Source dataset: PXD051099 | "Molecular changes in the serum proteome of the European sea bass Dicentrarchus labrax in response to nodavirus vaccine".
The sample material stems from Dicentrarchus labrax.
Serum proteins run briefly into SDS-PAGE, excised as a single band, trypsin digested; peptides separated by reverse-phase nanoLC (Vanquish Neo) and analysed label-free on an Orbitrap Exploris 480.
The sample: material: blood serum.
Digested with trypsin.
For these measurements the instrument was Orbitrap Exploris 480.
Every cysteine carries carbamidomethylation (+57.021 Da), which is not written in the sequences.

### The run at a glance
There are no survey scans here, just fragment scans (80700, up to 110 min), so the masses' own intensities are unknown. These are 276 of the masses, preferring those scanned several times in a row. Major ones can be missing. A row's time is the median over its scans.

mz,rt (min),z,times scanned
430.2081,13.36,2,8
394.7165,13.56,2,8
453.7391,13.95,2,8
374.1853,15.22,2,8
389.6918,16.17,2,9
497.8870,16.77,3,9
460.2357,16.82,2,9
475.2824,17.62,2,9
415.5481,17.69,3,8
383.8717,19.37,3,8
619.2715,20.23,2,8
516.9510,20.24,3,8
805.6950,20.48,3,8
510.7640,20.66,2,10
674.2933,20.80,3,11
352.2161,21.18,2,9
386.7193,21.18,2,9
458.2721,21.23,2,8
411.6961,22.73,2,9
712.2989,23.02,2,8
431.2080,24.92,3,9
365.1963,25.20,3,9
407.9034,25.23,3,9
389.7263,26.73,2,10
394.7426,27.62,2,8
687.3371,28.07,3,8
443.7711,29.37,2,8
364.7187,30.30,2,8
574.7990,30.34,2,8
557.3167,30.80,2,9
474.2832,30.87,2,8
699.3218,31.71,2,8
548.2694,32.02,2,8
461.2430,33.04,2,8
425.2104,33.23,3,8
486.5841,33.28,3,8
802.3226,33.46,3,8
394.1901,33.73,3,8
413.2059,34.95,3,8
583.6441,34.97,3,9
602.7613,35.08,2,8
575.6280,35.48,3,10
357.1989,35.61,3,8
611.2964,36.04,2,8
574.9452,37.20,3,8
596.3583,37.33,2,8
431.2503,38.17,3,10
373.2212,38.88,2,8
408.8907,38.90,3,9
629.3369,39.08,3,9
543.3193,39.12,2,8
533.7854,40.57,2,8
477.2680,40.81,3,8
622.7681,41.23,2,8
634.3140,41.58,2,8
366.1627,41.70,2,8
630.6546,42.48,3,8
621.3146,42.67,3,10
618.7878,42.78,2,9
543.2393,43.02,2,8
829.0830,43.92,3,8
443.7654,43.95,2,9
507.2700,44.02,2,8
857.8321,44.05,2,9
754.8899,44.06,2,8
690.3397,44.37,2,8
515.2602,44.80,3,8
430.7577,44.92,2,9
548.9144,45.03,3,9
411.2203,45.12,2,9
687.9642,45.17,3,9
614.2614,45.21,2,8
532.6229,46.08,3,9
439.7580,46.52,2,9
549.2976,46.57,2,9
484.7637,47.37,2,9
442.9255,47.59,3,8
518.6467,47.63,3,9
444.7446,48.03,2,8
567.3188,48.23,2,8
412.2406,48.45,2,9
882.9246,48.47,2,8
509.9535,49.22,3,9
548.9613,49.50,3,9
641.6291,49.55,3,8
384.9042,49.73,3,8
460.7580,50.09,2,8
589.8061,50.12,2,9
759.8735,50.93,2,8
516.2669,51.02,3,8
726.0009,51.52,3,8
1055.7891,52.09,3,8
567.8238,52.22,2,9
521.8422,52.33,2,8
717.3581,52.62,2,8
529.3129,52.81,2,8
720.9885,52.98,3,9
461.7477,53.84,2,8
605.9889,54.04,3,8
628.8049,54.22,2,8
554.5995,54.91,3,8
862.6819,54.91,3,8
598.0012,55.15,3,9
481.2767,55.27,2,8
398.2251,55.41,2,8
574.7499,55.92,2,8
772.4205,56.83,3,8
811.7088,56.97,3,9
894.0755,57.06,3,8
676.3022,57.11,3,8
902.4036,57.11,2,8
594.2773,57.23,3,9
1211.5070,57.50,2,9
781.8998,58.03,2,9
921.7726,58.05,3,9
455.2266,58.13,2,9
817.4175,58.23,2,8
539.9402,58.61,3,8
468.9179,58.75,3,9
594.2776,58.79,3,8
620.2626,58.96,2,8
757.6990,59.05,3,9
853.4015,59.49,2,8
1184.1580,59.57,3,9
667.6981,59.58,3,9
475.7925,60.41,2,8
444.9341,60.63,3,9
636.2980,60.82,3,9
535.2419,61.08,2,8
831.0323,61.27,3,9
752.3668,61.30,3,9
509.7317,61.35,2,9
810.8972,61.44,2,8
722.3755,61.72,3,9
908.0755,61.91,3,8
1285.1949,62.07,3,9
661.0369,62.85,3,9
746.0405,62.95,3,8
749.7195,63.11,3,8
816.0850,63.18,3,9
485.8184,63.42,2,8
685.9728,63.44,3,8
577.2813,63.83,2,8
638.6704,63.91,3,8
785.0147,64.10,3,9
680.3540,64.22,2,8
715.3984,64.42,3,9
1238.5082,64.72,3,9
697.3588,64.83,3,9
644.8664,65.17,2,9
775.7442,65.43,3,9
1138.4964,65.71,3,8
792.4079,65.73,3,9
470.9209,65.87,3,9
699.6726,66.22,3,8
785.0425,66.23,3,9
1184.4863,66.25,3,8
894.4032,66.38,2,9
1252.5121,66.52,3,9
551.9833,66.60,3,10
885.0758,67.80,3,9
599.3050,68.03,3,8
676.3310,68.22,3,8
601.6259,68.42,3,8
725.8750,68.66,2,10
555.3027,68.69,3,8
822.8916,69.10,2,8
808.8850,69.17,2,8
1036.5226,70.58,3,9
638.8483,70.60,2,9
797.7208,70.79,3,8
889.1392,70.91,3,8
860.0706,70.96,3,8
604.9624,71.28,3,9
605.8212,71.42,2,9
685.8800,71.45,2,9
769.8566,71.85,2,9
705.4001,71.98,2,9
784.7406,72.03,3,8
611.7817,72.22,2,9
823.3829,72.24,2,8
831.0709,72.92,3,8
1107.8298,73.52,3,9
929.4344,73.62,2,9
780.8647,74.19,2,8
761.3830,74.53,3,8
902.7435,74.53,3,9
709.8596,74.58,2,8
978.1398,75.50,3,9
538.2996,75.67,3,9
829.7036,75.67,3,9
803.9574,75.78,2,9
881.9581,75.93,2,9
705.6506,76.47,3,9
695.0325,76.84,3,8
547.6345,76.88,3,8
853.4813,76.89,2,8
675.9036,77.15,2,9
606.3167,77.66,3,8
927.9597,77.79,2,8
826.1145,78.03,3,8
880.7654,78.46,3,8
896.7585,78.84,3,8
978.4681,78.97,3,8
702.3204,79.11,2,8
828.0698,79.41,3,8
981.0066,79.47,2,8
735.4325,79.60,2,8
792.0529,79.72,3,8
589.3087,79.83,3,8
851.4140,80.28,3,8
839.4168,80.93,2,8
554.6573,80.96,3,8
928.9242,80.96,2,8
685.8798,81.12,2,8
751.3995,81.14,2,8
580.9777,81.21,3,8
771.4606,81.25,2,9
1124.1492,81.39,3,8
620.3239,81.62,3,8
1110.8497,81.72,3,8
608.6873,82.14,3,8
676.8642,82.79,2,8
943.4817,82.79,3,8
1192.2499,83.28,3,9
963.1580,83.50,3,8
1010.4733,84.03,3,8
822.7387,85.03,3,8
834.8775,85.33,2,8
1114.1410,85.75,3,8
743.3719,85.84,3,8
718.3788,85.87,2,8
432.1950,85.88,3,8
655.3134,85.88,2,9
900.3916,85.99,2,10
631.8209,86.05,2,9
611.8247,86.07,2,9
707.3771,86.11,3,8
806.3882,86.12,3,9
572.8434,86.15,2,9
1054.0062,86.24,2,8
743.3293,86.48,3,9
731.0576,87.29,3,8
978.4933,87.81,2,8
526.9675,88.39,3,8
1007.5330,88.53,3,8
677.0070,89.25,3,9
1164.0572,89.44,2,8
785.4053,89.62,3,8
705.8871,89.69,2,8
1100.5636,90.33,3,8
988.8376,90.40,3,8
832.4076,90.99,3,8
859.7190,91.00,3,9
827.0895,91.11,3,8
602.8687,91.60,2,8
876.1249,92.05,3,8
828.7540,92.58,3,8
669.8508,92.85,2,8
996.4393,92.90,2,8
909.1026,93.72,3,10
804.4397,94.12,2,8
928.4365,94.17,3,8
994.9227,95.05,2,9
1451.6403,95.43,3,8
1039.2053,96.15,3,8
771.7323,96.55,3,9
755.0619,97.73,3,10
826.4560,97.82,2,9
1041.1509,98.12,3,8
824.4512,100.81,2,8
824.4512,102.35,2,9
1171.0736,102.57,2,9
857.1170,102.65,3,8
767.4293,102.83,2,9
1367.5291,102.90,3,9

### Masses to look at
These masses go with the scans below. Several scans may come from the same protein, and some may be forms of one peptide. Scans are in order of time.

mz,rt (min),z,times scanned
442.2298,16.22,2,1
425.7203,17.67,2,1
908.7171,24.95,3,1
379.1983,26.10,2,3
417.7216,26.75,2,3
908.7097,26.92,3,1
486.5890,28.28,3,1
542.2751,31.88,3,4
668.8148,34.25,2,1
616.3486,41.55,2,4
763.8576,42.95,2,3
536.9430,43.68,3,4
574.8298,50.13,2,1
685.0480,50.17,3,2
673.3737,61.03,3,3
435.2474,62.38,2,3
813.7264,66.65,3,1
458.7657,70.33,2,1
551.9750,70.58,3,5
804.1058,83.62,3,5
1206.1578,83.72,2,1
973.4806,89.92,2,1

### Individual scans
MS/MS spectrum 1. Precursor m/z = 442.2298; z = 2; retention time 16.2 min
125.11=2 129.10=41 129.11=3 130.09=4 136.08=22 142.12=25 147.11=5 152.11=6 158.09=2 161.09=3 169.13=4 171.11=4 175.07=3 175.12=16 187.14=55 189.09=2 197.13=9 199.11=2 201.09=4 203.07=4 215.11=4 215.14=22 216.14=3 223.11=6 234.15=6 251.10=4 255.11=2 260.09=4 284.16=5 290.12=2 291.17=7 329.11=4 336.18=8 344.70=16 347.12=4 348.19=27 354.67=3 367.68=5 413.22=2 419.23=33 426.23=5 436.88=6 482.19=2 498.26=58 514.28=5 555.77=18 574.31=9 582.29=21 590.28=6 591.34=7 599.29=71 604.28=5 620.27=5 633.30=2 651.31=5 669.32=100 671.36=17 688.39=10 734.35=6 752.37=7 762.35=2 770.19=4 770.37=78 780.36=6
Sequence: ITSYAGGSK (prob. 0.99)
From: Urokinase plasminogen activator surface receptor (LOC127366580, A0A8C4DPT5)
Peak assignments: 129.10 = y1-18 | 130.09 = y1-17 | 136.08 = immonium Y | 147.11 = y1 | 161.09 = internal TS-28 | 187.14 = a2 | 189.09 = internal TS | 197.13 = b2-18 | 215.14 = b2 | 223.11 = internal SY-28 | 234.15 = y2 | 251.10 = internal SY | 284.16 = b3-18 | 291.17 = y3 | 348.19 = y4 | 419.23 = y5 | 582.29 = y6 | 651.31 = y7-18 | 669.32 = y7 | 770.37 = y8

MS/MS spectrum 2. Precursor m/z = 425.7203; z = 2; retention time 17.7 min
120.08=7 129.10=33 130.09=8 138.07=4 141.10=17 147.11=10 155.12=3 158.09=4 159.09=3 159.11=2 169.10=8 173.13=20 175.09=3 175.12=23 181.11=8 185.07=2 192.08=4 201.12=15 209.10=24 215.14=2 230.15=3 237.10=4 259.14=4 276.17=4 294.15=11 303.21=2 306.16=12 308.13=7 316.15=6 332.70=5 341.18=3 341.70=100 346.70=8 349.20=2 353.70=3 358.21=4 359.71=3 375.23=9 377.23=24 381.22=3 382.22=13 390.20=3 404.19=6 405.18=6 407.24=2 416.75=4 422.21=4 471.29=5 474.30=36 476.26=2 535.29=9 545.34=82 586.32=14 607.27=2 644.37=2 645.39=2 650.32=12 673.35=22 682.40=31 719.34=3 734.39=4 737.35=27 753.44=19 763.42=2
Sequence: LSDIQM(+15.99)K (prob. 0.99)
From: Urokinase plasminogen activator surface receptor (LOC127366580, A0A8C4DPT5)
Peak assignments: 129.10 = y1-18 | 130.09 = y1-17 | 147.11 = y1 | 173.13 = a2 | 201.12 = b2 | 230.15 = y2-64 | 294.15 = y2 | 316.15 = b3 | 358.21 = y3-64 | 404.19 = y3-18 | 405.18 = y3-17 | 422.21 = y3 | 471.29 = y4-64 | 535.29 = y4 | 586.32 = y5-64 | 650.32 = y5 | 673.35 = y6-64 | 719.34 = y6-18 | 737.35 = y6

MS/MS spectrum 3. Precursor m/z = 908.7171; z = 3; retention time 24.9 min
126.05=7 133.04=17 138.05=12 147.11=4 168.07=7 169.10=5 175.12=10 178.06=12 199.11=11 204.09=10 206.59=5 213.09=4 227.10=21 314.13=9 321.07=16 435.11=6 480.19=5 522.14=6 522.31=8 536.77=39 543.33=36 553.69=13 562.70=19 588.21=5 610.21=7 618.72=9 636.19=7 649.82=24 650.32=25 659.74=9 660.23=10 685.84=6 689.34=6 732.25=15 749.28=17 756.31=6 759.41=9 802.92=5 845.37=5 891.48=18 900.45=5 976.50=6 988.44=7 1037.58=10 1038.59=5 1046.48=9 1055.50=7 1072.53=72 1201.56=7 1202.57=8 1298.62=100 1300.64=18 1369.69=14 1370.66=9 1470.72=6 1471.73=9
Sequence: CCNSNLCNTETAPEPSESEPNGKK via the M+1 peak (prob. 0.98)
From: Urokinase plasminogen activator surface receptor (LOC127366580, A0A8C4DPT5)
Peak assignments: 133.04 = a1 | 147.11 = y1 | 169.10 = internal AP | 199.11 = internal PE-28 | 227.10 = internal PE | 314.13 = internal EPS | 321.07 = b2 | 435.11 = b3 | 522.14 = b4 | 536.77 = y10^2 | 543.33 = y5 | 636.19 = b5 | 649.82 = y12^2 | 650.32 = y12^2 isotope | 732.25 = b6-17 | 749.28 = b6 | 759.41 = y7 | 1055.50 = y10-17 | 1072.53 = y10 | 1201.56 = y11 | 1202.57 = y11 isotope | 1298.62 = y12 | 1470.72 = y14 | 1471.73 = y14 isotope

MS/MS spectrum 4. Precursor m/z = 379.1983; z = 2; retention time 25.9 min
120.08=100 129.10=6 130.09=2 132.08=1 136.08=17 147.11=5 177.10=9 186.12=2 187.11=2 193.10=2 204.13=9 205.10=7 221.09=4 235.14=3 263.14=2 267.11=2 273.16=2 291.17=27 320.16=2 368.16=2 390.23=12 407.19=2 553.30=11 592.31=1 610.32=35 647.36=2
Sequence: FGYVSGK (prob. 0.99)
From: Complement component 5 (A0A8P4K0Z8)
Peak assignments: 120.08 = immonium F | 129.10 = y1-18 | 130.09 = y1-17 | 136.08 = immonium Y | 147.11 = y1 | 177.10 = a2 | 186.12 = y2-18 | 187.11 = y2-17 | 193.10 = internal GY-28 | 204.13 = y2 | 205.10 = b2 | 221.09 = internal GY | 235.14 = internal YV-28 | 263.14 = internal YV | 273.16 = y3-18 | 291.17 = y3 | 320.16 = internal GYV | 368.16 = b3 | 390.23 = y4 | 407.19 = internal GYVS | 553.30 = y5 | 592.31 = y6-18 | 610.32 = y6

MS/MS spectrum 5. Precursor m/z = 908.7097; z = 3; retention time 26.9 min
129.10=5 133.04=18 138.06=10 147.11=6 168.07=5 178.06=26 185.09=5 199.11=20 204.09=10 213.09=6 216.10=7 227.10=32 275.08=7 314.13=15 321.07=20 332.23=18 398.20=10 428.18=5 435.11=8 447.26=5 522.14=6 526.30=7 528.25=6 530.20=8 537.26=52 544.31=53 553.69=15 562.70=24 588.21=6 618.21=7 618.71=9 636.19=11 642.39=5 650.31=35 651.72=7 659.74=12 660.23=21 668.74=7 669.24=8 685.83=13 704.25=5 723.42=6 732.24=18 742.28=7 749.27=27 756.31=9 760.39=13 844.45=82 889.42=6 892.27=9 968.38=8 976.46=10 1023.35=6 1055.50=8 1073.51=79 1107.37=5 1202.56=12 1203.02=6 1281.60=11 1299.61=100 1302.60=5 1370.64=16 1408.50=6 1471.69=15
Sequence: CCNSNLCNTETAPEPSESEPN(+0.98)GKK (prob. 0.98)
From: Urokinase plasminogen activator surface receptor (LOC127366580, A0A8C4DPT5)
Peak assignments: 129.10 = y1-18 | 133.04 = a1 | 147.11 = y1 | 185.09 = internal PS | 199.11 = internal PE-28 | 213.09 = internal PN(+0.98) | 216.10 = internal NT | 227.10 = internal PE | 275.08 = internal CN | 314.13 = internal EPS | 321.07 = b2 | 332.23 = y3 | 398.20 = internal PN(+0.98)GK | 435.11 = b3 | 447.26 = y4 | 522.14 = b4 | 528.25 = y10-18^2 | 537.26 = y10^2 | 544.31 = y5 | 636.19 = b5 | 650.31 = y12^2 | 685.83 = y13^2 | 732.24 = b6-17 | 749.27 = b6 | 760.39 = y7 | 889.42 = y8 | 892.27 = b7-17 | 976.46 = y9 | 1023.35 = b8 | 1055.50 = y10-18 | 1073.51 = y10 | 1107.37 = b9-17 | 1202.56 = y11 | 1281.60 = y12-18 | 1299.61 = y12 | 1370.64 = y13 | 1408.50 = b12-17 | 1471.69 = y14

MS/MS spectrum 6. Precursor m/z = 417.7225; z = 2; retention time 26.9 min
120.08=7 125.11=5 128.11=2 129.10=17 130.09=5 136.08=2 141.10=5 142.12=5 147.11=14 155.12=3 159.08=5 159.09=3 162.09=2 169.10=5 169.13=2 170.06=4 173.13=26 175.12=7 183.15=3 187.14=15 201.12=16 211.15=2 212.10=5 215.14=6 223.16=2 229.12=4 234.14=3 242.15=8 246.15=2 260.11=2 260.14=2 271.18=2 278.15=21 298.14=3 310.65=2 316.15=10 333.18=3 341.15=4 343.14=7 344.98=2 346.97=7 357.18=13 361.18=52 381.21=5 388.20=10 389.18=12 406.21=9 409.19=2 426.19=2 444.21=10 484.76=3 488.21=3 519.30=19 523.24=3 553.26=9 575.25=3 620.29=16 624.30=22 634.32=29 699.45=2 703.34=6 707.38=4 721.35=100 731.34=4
Relative to scan 2, the neutral mass is about 16.00 Da lighter. Shared peaks include that scan's b2, b3 and y1. Moved by the same mass: that scan's y2 to 278.15, y3 to 406.21, y4 to 519.30, y5 to 634.32, y6 to 721.35.
Sequence: LSDIQMK (prob. 0.99)
From: Urokinase plasminogen activator surface receptor (LOC127366580, A0A8C4DPT5)
Peak assignments: 129.10 = y1-18 | 130.09 = y1-17 | 147.11 = y1 | 173.13 = a2 | 201.12 = b2 | 229.12 = internal DI | 242.15 = internal IQ | 260.11 = internal QM | 260.14 = y2-18 | 278.15 = y2 | 298.14 = b3-18 | 316.15 = b3 | 357.18 = internal DIQ | 361.18 = y6^2 | 388.20 = y3-18 | 389.18 = y3-17 | 406.21 = y3 | 444.21 = internal SDIQ | 488.21 = internal DIQM | 519.30 = y4 | 634.32 = y5 | 703.34 = y6-18 | 721.35 = y6

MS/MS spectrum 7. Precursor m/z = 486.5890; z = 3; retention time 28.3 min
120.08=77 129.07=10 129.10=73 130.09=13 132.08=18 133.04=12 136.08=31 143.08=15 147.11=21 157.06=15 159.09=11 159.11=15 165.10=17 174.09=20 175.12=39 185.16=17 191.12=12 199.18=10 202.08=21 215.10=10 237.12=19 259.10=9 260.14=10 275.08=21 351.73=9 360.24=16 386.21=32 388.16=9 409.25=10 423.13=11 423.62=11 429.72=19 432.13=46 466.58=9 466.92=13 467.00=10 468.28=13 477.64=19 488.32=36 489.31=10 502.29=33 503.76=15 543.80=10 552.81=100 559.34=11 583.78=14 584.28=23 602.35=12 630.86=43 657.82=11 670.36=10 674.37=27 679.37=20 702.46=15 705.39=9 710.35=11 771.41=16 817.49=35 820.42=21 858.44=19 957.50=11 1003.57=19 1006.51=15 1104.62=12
Sequence: NCIIVSPDAGGAKR (prob. 0.90)
From: Ribose-phosphate pyrophosphokinase 2 (LOC127378402, A0A8C4F0T9)
Peak assignments: 133.04 = immonium C(cam) | 175.12 = y1 | 275.08 = b2 | 386.21 = y8^2 | 388.16 = b3 | 429.72 = y9^2 | 674.37 = y7 | 771.41 = y8 | 858.44 = y9 | 957.50 = y10
Probable second peptide in the scan: AAFCSVDTDKVSR, 3+, precursor 485.90. Ions: 143.08 = b2 | 489.31 = y4 | 705.39 = y6 | 820.42 = y7 | 1006.51 = y9

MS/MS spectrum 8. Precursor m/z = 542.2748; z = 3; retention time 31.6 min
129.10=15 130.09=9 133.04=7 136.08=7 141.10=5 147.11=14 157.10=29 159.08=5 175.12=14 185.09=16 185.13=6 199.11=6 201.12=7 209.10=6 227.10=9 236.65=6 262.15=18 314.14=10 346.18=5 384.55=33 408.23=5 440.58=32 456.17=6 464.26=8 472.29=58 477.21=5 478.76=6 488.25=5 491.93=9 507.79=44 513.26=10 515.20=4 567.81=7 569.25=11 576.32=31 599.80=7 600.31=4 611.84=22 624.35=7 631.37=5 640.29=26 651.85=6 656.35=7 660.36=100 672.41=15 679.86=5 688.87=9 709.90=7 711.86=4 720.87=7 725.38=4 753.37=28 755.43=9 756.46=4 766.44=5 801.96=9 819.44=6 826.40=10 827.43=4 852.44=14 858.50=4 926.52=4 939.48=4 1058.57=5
Sequence: SPEINQHM(+15.99)SIPISR (prob. 0.99)
From: Complement component 5 (A0A8P4K0Z8)
Peak assignments: 157.10 = a2 | 175.12 = y1 | 185.09 = b2 | 236.65 = y4^2 | 262.15 = y2 | 314.14 = b3 | 472.29 = y4 | 477.21 = b8^2 | 478.76 = y8^2 | 513.26 = y13^3 | 567.81 = y10-64^2 | 599.80 = y10^2 | 624.35 = y11-64^2 | 656.35 = y11^2 | 672.41 = y6 | 688.87 = y12-64^2 | 711.86 = y12-18^2 | 720.87 = y12^2 | 819.44 = y7

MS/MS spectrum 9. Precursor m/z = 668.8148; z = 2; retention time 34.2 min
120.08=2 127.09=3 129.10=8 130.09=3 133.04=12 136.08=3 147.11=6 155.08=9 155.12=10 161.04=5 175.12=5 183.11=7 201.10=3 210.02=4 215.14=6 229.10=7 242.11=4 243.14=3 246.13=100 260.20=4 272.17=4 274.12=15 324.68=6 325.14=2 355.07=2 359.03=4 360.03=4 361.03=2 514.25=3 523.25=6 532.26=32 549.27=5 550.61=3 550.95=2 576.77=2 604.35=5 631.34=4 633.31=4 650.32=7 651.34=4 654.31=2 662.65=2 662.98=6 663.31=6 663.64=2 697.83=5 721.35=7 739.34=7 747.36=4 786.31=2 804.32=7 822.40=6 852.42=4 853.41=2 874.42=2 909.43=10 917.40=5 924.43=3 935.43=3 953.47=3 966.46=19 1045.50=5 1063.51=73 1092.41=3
Sequence: CLPGSTATCELK (prob. 0.99)
From: a variant or close relative of Urokinase plasminogen activator surface receptor (LOC127366580, A0A8C4DPT5)
Peak assignments: 127.09 = internal PG-28 | 129.10 = y1-18 | 130.09 = y1-17 | 133.04 = a1 | 147.11 = y1 | 155.08 = internal PG | 242.11 = internal PGS | 246.13 = a2 | 260.20 = y2 | 274.12 = b2 | 523.25 = y10-18^2 | 532.26 = y10^2 | 549.27 = y4 | 650.32 = y5 | 721.35 = y6 | 822.40 = y7 | 909.43 = y8 | 966.46 = y9 | 1045.50 = y10-18 | 1063.51 = y10

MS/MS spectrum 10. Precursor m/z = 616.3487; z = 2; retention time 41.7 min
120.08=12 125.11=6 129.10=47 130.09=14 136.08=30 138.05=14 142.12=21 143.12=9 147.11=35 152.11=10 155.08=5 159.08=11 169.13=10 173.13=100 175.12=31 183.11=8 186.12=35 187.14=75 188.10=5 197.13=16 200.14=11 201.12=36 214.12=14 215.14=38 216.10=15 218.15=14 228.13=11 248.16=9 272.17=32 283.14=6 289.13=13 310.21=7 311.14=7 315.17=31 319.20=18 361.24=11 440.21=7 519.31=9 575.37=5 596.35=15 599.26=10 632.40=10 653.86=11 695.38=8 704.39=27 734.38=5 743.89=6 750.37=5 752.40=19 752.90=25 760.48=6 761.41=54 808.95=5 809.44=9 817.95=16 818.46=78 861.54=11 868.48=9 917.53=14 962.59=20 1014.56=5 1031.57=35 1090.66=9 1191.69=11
Sequence: TVNVGGETIITK (prob. 0.99)
From: Urokinase plasminogen activator surface receptor (LOC127366580, A0A8C4DPT5)
Peak assignments: 129.10 = y1-18 | 130.09 = y1-17 | 147.11 = y1 | 173.13 = a2 | 183.11 = b2-18 | 201.12 = b2 | 214.12 = internal VGG | 248.16 = y2 | 315.17 = b3 | 361.24 = y3 | 575.37 = y5 | 818.46 = y8 | 917.53 = y9 | 1031.57 = y10

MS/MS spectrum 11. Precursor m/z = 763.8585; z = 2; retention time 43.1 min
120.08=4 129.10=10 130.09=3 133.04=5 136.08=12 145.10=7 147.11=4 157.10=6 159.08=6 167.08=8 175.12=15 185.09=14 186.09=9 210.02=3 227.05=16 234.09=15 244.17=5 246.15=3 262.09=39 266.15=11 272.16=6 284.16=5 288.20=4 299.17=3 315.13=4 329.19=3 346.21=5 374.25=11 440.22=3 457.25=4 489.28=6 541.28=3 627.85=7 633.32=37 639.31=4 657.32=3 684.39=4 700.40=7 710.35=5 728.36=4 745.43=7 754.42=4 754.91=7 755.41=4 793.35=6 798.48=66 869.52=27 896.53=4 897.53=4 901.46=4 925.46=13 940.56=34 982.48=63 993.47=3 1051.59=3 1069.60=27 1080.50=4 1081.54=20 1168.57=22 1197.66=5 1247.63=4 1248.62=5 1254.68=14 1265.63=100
Sequence: TCPSVGYQCSVLR (prob. 0.99)
From: Urokinase plasminogen activator surface receptor (LOC127366580, A0A8C4DPT5)
Peak assignments: 129.10 = internal VG-28 | 133.04 = immonium C(cam) | 136.08 = immonium Y | 157.10 = internal VG | 167.08 = internal PS-18 | 175.12 = y1 | 185.09 = internal PS | 234.09 = a2 | 262.09 = b2 | 266.15 = internal PSV-18 | 284.16 = internal PSV | 288.20 = y2 | 541.28 = y9^2 | 633.32 = y11^2 | 925.46 = y7 | 982.48 = y8 | 1081.54 = y9 | 1168.57 = y10 | 1247.63 = y11-18 | 1248.62 = y11-18 isotope | 1265.63 = y11

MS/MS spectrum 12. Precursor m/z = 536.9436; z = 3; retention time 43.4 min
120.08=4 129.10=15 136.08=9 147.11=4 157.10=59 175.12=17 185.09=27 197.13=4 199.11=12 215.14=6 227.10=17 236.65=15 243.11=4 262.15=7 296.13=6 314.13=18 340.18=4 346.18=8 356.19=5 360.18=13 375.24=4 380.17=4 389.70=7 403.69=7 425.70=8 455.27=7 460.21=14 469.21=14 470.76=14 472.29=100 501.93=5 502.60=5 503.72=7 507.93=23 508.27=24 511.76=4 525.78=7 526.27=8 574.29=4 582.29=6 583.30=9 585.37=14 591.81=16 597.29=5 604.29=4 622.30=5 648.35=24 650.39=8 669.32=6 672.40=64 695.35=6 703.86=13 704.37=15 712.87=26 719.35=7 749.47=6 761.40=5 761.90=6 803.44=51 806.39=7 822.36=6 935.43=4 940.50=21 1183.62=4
Relative to scan 8, this peptide measures about 15.99 Da lighter. Shared peaks include that scan's b2, b3, y1, y2, y4, y4^2 and y6. Shifted by that mass, divided by the ion's charge: scan 8's b8^2 to 469.21, y7 to 803.44, y8^2 to 470.76, y10^2 to 591.81, y11^2 to 648.35.
Sequence: SPEINQHMSIPISR (prob. 0.99)
From: Complement component 5 (A0A8P4K0Z8)
Peak assignments: 157.10 = a2 | 175.12 = y1 | 185.09 = b2 | 199.11 = internal PE-28 | 227.10 = internal PE | 236.65 = y4^2 | 243.11 = internal NQ | 262.15 = y2 | 296.13 = b3-18 | 314.13 = b3 | 340.18 = internal PEI | 356.19 = internal INQ | 375.24 = y3 | 380.17 = internal NQH | 403.69 = b7^2 | 460.21 = b8-18^2 | 469.21 = b8^2 | 470.76 = y8^2 | 472.29 = y4 | 503.72 = b9-18^2 | 507.93 = y13^3 | 508.27 = y13^3 isotope | 525.78 = y9-18^2 | 526.27 = y9-17^2 | 582.29 = internal PEINQ | 583.30 = y10-17^2 | 585.37 = y5 | 591.81 = y10^2 | 648.35 = y11^2 | 669.32 = b6 | 672.40 = y6 | 703.86 = y12-18^2 | 704.37 = y12-18^2 isotope | 712.87 = y12^2 | 719.35 = internal PEINQH | 761.40 = y13^2 | 761.90 = y13^2 isotope | 803.44 = y7 | 806.39 = b7 | 940.50 = y8

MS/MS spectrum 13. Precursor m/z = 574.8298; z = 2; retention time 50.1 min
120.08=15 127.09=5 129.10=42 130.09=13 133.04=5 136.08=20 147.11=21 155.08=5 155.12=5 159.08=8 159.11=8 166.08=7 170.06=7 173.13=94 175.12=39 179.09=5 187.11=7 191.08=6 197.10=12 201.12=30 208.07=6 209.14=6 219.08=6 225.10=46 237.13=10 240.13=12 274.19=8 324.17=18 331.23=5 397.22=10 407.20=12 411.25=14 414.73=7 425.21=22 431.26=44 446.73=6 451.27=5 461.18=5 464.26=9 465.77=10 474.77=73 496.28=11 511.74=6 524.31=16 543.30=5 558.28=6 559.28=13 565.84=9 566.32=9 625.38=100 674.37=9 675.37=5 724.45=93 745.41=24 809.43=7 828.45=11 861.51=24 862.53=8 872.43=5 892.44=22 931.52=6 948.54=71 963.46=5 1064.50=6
Sequence: TVSHVTLHVR (prob. 0.99)
From: Complement component 5 (A0A8P4K0Z8)
Peak assignments: 159.11 = internal VS-28 | 173.13 = a2 | 175.12 = y1 | 187.11 = internal VS | 197.10 = internal SH-28 | 201.12 = b2 | 209.14 = internal HV-28 | 225.10 = internal SH | 237.13 = internal HV | 274.19 = y2 | 324.17 = internal VSH | 397.22 = a4 | 407.20 = b4-18 | 411.25 = y3 | 425.21 = b4 | 431.26 = y7^2 | 465.77 = y8-18^2 | 474.77 = y8^2 | 625.38 = y5 | 724.45 = y6 | 861.51 = y7 | 948.54 = y8

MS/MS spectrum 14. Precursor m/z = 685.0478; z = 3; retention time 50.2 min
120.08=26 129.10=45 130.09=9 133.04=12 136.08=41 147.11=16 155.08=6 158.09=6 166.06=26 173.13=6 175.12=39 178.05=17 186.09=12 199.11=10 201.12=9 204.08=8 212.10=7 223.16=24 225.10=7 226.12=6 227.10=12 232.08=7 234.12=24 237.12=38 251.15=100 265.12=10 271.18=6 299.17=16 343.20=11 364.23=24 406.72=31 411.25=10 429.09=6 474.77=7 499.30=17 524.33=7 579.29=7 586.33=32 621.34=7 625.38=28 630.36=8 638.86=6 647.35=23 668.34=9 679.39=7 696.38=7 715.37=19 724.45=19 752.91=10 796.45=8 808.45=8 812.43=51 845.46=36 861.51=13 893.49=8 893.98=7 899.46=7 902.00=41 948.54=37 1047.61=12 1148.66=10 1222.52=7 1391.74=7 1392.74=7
Against scan 13, this peptide measures about 904.48 Da heavier. The peaks in common include scan 13's y1, y3, y5, y6, y7, y8 and y8^2.
Sequence: LHLGQLDQTVSHVTLHVR (prob. 0.99)
From: Complement component 5 (A0A8P4K0Z8)
Peak assignments: 158.09 = y1-17 | 173.13 = internal TV-28 | 175.12 = y1 | 186.09 = internal GQ | 201.12 = internal TV | 223.16 = a2 | 225.10 = internal SH | 251.15 = b2 | 299.17 = internal LGQ | 364.23 = b3 | 411.25 = y3 | 474.77 = y8^2 | 524.33 = y4 | 625.38 = y5 | 638.86 = y11^2 | 647.35 = y17^3 | 696.38 = y12^2 | 724.45 = y6 | 752.91 = y13^2 | 845.46 = y15^2 | 861.51 = y7 | 893.49 = y16-17^2 | 902.00 = y16^2 | 948.54 = y8 | 1047.61 = y9 | 1148.66 = y10 | 1391.74 = y12 | 1392.74 = y12 isotope

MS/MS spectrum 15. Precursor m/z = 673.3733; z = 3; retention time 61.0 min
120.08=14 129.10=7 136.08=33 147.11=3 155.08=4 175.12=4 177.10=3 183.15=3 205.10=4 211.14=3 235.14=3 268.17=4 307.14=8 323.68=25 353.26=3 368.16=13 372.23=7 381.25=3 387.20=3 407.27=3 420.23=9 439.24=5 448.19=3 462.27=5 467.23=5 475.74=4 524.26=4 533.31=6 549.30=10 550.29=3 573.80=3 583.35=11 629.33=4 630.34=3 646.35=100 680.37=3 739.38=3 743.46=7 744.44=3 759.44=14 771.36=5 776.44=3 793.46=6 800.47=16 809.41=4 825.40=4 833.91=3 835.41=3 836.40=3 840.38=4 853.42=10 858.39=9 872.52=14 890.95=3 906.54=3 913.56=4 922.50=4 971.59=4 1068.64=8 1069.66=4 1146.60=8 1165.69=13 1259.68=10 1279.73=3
Sequence: FGYVSGKNPPVLIPSSVTR (prob. 0.99)
From: Complement component 5 (A0A8P4K0Z8)
Peak assignments: 120.08 = immonium F | 136.08 = immonium Y | 175.12 = y1 | 177.10 = a2 | 183.15 = internal IP-28 | 205.10 = b2 | 211.14 = internal IP | 323.68 = y6^2 | 368.16 = b3 | 387.20 = internal SGKN | 407.27 = internal PPVL | 439.24 = a4 | 462.27 = y4 | 467.23 = b4 | 475.74 = b9^2 | 524.26 = b10^2 | 549.30 = y5 | 573.80 = b11^2 | 583.35 = y11^2 | 629.33 = y6-17 | 630.34 = b12^2 | 646.35 = y6 | 739.38 = b7 | 759.44 = y7 | 776.44 = y15^2 | 835.41 = b8-18 | 853.42 = b8 | 872.52 = y8 | 922.50 = b18^2 | 971.59 = y9 | 1068.64 = y10 | 1146.60 = b11 | 1165.69 = y11 | 1259.68 = b12 | 1279.73 = y12

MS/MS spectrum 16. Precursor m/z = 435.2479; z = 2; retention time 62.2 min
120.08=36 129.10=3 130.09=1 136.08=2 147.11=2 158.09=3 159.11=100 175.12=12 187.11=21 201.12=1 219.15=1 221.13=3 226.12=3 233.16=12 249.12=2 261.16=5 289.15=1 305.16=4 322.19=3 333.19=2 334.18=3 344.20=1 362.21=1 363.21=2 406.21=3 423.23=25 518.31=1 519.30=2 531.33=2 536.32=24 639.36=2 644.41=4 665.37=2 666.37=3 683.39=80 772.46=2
Sequence: SVFLTFR (prob. 0.99)
From: Complement component 5 (A0A8P4K0Z8)
Peak assignments: 120.08 = immonium F | 158.09 = y1-17 | 159.11 = a2 | 175.12 = y1 | 187.11 = b2 | 221.13 = internal TF-28 | 233.16 = internal FL-28 | 249.12 = internal TF | 261.16 = internal FL | 305.16 = y2-17 | 322.19 = y2 | 333.19 = y5-18^2 | 334.18 = b3 | 344.20 = internal FLT-18 | 362.21 = internal FLT | 406.21 = y3-17 | 423.23 = y3 | 518.31 = y4-18 | 536.32 = y4 | 665.37 = y5-18 | 666.37 = y5-17 | 683.39 = y5

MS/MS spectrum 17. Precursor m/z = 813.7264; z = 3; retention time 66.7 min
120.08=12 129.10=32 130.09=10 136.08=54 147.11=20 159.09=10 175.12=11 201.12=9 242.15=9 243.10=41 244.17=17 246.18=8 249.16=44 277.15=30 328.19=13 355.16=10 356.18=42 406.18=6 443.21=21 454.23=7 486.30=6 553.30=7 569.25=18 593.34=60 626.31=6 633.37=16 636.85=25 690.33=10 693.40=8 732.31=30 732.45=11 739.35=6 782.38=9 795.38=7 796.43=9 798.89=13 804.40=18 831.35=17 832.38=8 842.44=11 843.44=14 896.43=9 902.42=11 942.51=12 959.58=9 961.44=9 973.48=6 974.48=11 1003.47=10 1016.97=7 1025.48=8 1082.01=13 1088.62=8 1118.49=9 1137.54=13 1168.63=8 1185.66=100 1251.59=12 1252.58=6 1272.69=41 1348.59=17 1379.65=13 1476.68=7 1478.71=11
Sequence: LYLQMNSLKTEDTAVYYCAR (prob. 0.99)
From: Immunoglobulin heavy variable 6-1 (A0A8P4G231)
Peak assignments: 136.08 = immonium Y | 175.12 = y1 | 249.16 = a2 | 277.15 = b2 | 406.18 = y3 | 569.25 = y4 | 732.31 = y5 | 795.38 = y13^2 | 902.42 = y7 | 961.44 = y16^2 | 1003.47 = y8 | 1025.48 = y17^2 | 1082.01 = y18^2 | 1118.49 = y9 | 1348.59 = y11 | 1476.68 = y12

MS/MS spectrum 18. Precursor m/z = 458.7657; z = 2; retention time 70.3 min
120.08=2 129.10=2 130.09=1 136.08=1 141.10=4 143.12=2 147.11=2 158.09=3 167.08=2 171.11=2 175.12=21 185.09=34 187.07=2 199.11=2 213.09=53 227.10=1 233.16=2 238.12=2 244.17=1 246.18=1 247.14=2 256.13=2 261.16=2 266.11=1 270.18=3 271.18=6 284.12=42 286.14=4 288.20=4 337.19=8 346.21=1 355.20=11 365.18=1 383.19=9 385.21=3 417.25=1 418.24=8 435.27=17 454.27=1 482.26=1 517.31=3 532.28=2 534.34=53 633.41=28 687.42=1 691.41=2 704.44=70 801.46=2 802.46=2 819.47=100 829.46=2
Sequence: PDAVVFLR (prob. 0.99)
From: Complement component 5 (A0A8P4K0Z8)
Peak assignments: 120.08 = immonium F | 143.12 = internal AV-28 | 158.09 = y1-17 | 171.11 = internal AV | 175.12 = y1 | 185.09 = a2 | 187.07 = internal DA | 213.09 = b2 | 233.16 = internal FL-28 | 247.14 = internal VF | 256.13 = a3 | 261.16 = internal FL | 266.11 = b3-18 | 270.18 = internal AVV | 271.18 = y2-17 | 284.12 = b3 | 286.14 = internal DAV | 288.20 = y2 | 346.21 = internal VVF | 355.20 = a4 | 365.18 = b4-18 | 383.19 = b4 | 385.21 = internal DAVV | 417.25 = internal AVVF | 418.24 = y3-17 | 435.27 = y3 | 454.27 = a5 | 482.26 = b5 | 517.31 = y4-17 | 534.34 = y4 | 633.41 = y5 | 687.42 = y6-17 | 704.44 = y6 | 801.46 = y7-18 | 819.47 = y7

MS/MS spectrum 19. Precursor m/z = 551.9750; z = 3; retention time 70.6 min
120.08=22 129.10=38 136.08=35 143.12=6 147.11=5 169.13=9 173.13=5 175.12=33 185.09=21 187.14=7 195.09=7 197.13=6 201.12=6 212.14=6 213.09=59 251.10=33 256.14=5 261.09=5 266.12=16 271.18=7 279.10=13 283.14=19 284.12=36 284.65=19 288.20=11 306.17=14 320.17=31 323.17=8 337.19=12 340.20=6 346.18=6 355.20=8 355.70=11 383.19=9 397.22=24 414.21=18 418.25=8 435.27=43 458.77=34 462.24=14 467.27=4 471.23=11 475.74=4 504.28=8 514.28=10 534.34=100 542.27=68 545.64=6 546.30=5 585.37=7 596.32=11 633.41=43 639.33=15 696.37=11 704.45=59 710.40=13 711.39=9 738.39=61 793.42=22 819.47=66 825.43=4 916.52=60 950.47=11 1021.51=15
Relative to scan 18, this peptide measures about 737.39 Da heavier. Recurring here: scan 18's y1, y2, y3, y4, y5, y6 and y7. Shifted by that mass: that scan's b2 to 950.47 (b9 here), b3 to 1021.51 (b10 here).
Sequence: YLHGAPVPDAVVFLR (prob. 0.99)
From: Complement component 5 (A0A8P4K0Z8)
Peak assignments: 120.08 = immonium F | 136.08 = immonium Y | 169.13 = internal PV-28 | 175.12 = y1 | 185.09 = internal PD-28 | 195.09 = internal HG | 197.13 = internal PV | 213.09 = internal PD | 266.12 = internal HGA | 271.18 = y2-17 | 284.12 = internal PDA | 288.20 = y2 | 320.17 = b6^2 | 383.19 = internal VPDA | 414.21 = b3 | 418.25 = y3-17 | 435.27 = y3 | 458.77 = y8^2 | 471.23 = b4 | 475.74 = b9^2 | 514.28 = a5 | 534.34 = y4 | 542.27 = b5 | 546.30 = p-17^3 | 633.41 = y5 | 639.33 = b6 | 704.45 = y6 | 710.40 = a7 | 738.39 = b7 | 819.47 = y7 | 916.52 = y8 | 950.47 = b9 | 1021.51 = b10

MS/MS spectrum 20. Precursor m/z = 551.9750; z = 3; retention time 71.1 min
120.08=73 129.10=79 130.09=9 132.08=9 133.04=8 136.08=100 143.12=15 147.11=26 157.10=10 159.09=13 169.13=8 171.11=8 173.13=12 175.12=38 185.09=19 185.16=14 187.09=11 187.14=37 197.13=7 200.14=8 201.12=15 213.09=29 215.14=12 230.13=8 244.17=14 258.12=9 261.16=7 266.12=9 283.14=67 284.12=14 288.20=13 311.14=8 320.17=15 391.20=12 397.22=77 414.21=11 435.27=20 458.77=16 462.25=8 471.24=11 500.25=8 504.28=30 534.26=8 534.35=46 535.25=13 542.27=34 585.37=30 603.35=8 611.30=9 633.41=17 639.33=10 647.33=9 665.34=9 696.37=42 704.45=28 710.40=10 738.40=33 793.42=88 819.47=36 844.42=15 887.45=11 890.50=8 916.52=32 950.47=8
Same precursor as scan 19 and at about the same time. Shared peaks include scan 19's y2, y3, y4, y5, y6, y7, y8 and y8^2.
Sequence: YLHGAPVPDAVVFLR (prob. 0.99)
From: Complement component 5 (A0A8P4K0Z8)
Peak assignments: 120.08 = immonium F | 136.08 = immonium Y | 175.12 = y1 | 266.12 = internal HGA | 284.12 = internal PDA | 288.20 = y2 | 320.17 = b6^2 | 414.21 = b3 | 435.27 = y3 | 458.77 = y8^2 | 471.24 = b4 | 534.35 = y4 | 542.27 = b5 | 633.41 = y5 | 639.33 = b6 | 704.45 = y6 | 710.40 = a7 | 738.40 = b7 | 819.47 = y7 | 916.52 = y8 | 950.47 = b9

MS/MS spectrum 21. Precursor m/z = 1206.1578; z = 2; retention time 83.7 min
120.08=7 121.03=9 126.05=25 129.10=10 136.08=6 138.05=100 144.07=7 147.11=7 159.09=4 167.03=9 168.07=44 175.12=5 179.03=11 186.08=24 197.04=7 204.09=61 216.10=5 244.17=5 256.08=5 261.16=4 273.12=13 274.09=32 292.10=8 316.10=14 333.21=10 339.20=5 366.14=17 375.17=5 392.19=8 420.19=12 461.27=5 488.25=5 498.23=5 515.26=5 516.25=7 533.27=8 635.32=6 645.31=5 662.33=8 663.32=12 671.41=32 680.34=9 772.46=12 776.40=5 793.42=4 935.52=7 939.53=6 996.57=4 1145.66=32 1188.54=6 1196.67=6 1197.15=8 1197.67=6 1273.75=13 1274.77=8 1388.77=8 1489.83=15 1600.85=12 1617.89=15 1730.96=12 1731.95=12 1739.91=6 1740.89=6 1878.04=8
Sequence: TNGFLFIQTDKPLYTPLQSVK via the M+1 peak (prob. 0.99)
From: Complement component 5 (A0A8P4K0Z8)
Peak assignments: 120.08 = immonium F | 129.10 = y1-18 | 136.08 = immonium Y | 147.11 = y1 | 216.10 = b2 | 273.12 = b3 | 333.21 = y3 | 339.20 = internal PLQ | 392.19 = a4 | 420.19 = b4 | 461.27 = y4 | 515.26 = b5-18 | 516.25 = b5-17 | 533.27 = b5 | 662.33 = b6-18 | 663.32 = b6-17 | 671.41 = y6 | 680.34 = b6 | 772.46 = y7 | 776.40 = b7-17 | 793.42 = b7 | 935.52 = y8 | 939.53 = y16^2 | 1145.66 = y10 | 1197.15 = p-17^2 | 1273.75 = y11 | 1388.77 = y12 | 1489.83 = y13 | 1600.85 = y14-17 | 1617.89 = y14 | 1730.96 = y15 | 1739.91 = b15 | 1878.04 = y16

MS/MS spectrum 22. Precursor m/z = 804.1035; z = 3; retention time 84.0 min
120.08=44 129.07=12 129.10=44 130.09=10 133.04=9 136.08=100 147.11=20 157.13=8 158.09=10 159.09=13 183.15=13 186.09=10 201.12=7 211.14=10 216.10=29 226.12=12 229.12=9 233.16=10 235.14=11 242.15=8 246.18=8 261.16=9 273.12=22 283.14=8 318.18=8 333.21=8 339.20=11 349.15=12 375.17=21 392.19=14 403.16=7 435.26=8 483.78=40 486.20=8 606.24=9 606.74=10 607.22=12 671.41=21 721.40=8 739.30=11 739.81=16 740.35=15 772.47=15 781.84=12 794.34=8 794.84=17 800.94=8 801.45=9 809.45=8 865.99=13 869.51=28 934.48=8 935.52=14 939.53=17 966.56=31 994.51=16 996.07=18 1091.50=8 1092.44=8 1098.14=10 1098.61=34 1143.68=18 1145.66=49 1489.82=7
Sequence: TNGFLFIQTDKPLYTPLQSVK (prob. 0.99)
From: Complement component 5 (A0A8P4K0Z8)
Peak assignments: 120.08 = immonium F | 129.10 = y1-18 | 130.09 = y1-17 | 136.08 = immonium Y | 147.11 = y1 | 183.15 = internal PL-28 | 211.14 = internal PL | 216.10 = b2 | 233.16 = internal FL-28 | 242.15 = internal IQ | 246.18 = y2 | 261.16 = internal FL | 273.12 = b3 | 318.18 = internal GFL | 333.21 = y3 | 339.20 = internal PLQ | 403.16 = b4-17 | 671.41 = y6 | 772.47 = y7 | 800.94 = y14-17^2 | 809.45 = y14^2 | 865.99 = y15^2 | 935.52 = y8 | 939.53 = y16^2 | 996.07 = y17^2 | 1145.66 = y10 | 1489.82 = y13

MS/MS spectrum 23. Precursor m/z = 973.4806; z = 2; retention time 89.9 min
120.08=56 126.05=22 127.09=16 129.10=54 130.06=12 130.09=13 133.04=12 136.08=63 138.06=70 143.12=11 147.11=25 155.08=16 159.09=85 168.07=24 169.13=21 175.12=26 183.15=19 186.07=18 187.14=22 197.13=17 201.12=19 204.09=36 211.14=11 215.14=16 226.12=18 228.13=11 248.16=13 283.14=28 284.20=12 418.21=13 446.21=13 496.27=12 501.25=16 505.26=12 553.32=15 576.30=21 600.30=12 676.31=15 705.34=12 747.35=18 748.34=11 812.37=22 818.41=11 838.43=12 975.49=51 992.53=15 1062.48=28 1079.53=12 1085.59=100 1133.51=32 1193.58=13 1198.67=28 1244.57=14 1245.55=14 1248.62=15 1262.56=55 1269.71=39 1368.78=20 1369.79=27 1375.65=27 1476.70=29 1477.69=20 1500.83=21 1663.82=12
Sequence: LGIWTIEASYSNDFTTK (prob. 0.99)
From: Complement component 5 (A0A8P4K0Z8)
Peak assignments: 120.08 = immonium F | 129.10 = y1-18 | 130.09 = y1-17 | 136.08 = immonium Y | 143.12 = a2 | 147.11 = y1 | 159.09 = immonium W | 248.16 = y2 | 284.20 = b3 | 496.27 = y4 | 553.32 = b5-18 | 812.37 = y7 | 1062.48 = y9 | 1133.51 = y10 | 1244.57 = y11-18 | 1245.55 = y11-17 | 1262.56 = y11 | 1375.65 = y12 | 1476.70 = y13

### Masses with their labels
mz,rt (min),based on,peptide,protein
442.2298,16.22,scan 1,ITSYAGGSK,Urokinase plasminogen activator surface receptor (A0A8C4DPT5)
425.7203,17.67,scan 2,LSDIQM(+15.99)K,Urokinase plasminogen activator surface receptor (A0A8C4DPT5)
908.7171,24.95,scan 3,CCNSNLCNTETAPEPSESEPNGKK via the M+1 peak,Urokinase plasminogen activator surface receptor (A0A8C4DPT5)
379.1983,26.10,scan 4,FGYVSGK,Complement component 5 (A0A8P4K0Z8)
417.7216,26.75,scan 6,LSDIQMK,Urokinase plasminogen activator surface receptor (A0A8C4DPT5)
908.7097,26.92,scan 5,CCNSNLCNTETAPEPSESEPN(+0.98)GKK,Urokinase plasminogen activator surface receptor (A0A8C4DPT5)
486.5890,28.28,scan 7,NCIIVSPDAGGAKR,Ribose-phosphate pyrophosphokinase 2 (A0A8C4F0T9)
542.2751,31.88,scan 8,SPEINQHM(+15.99)SIPISR,Complement component 5 (A0A8P4K0Z8)
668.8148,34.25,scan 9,CLPGSTATCELK,a variant or close relative of Urokinase plasminogen activator surface receptor (A0A8C4DPT5)
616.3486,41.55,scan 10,TVNVGGETIITK,Urokinase plasminogen activator surface receptor (A0A8C4DPT5)
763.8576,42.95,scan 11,TCPSVGYQCSVLR,Urokinase plasminogen activator surface receptor (A0A8C4DPT5)
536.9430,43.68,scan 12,SPEINQHMSIPISR,Complement component 5 (A0A8P4K0Z8)
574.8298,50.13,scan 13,TVSHVTLHVR,Complement component 5 (A0A8P4K0Z8)
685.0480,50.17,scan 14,LHLGQLDQTVSHVTLHVR,Complement component 5 (A0A8P4K0Z8)
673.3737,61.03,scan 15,FGYVSGKNPPVLIPSSVTR,Complement component 5 (A0A8P4K0Z8)
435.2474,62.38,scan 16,SVFLTFR,Complement component 5 (A0A8P4K0Z8)
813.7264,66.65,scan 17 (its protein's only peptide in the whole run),LYLQMNSLKTEDTAVYYCAR,Immunoglobulin heavy variable 6-1 (A0A8P4G231) (rests on one peptide)
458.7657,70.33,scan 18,PDAVVFLR,Complement component 5 (A0A8P4K0Z8)
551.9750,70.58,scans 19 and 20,YLHGAPVPDAVVFLR,Complement component 5 (A0A8P4K0Z8)
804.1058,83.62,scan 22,TNGFLFIQTDKPLYTPLQSVK,Complement component 5 (A0A8P4K0Z8)
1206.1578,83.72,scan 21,TNGFLFIQTDKPLYTPLQSVK via the M+1 peak,Complement component 5 (A0A8P4K0Z8)
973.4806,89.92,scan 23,LGIWTIEASYSNDFTTK,Complement component 5 (A0A8P4K0Z8)

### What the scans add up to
- Scans 1, 2, 3, 5, 6, 9, 10 and 11: 6 peptides of Urokinase plasminogen activator surface receptor (LOC127366580, A0A8C4DPT5) or of its close relatives.
- Scans 4, 8, 12, 13, 14, 15, 16, 18, 19, 20, 21, 22 and 23: 10 peptides of Complement component 5 (A0A8P4K0Z8). These scans cover residues 128-180, 196-202, 236-252 and 294-327 of its 1730 residues.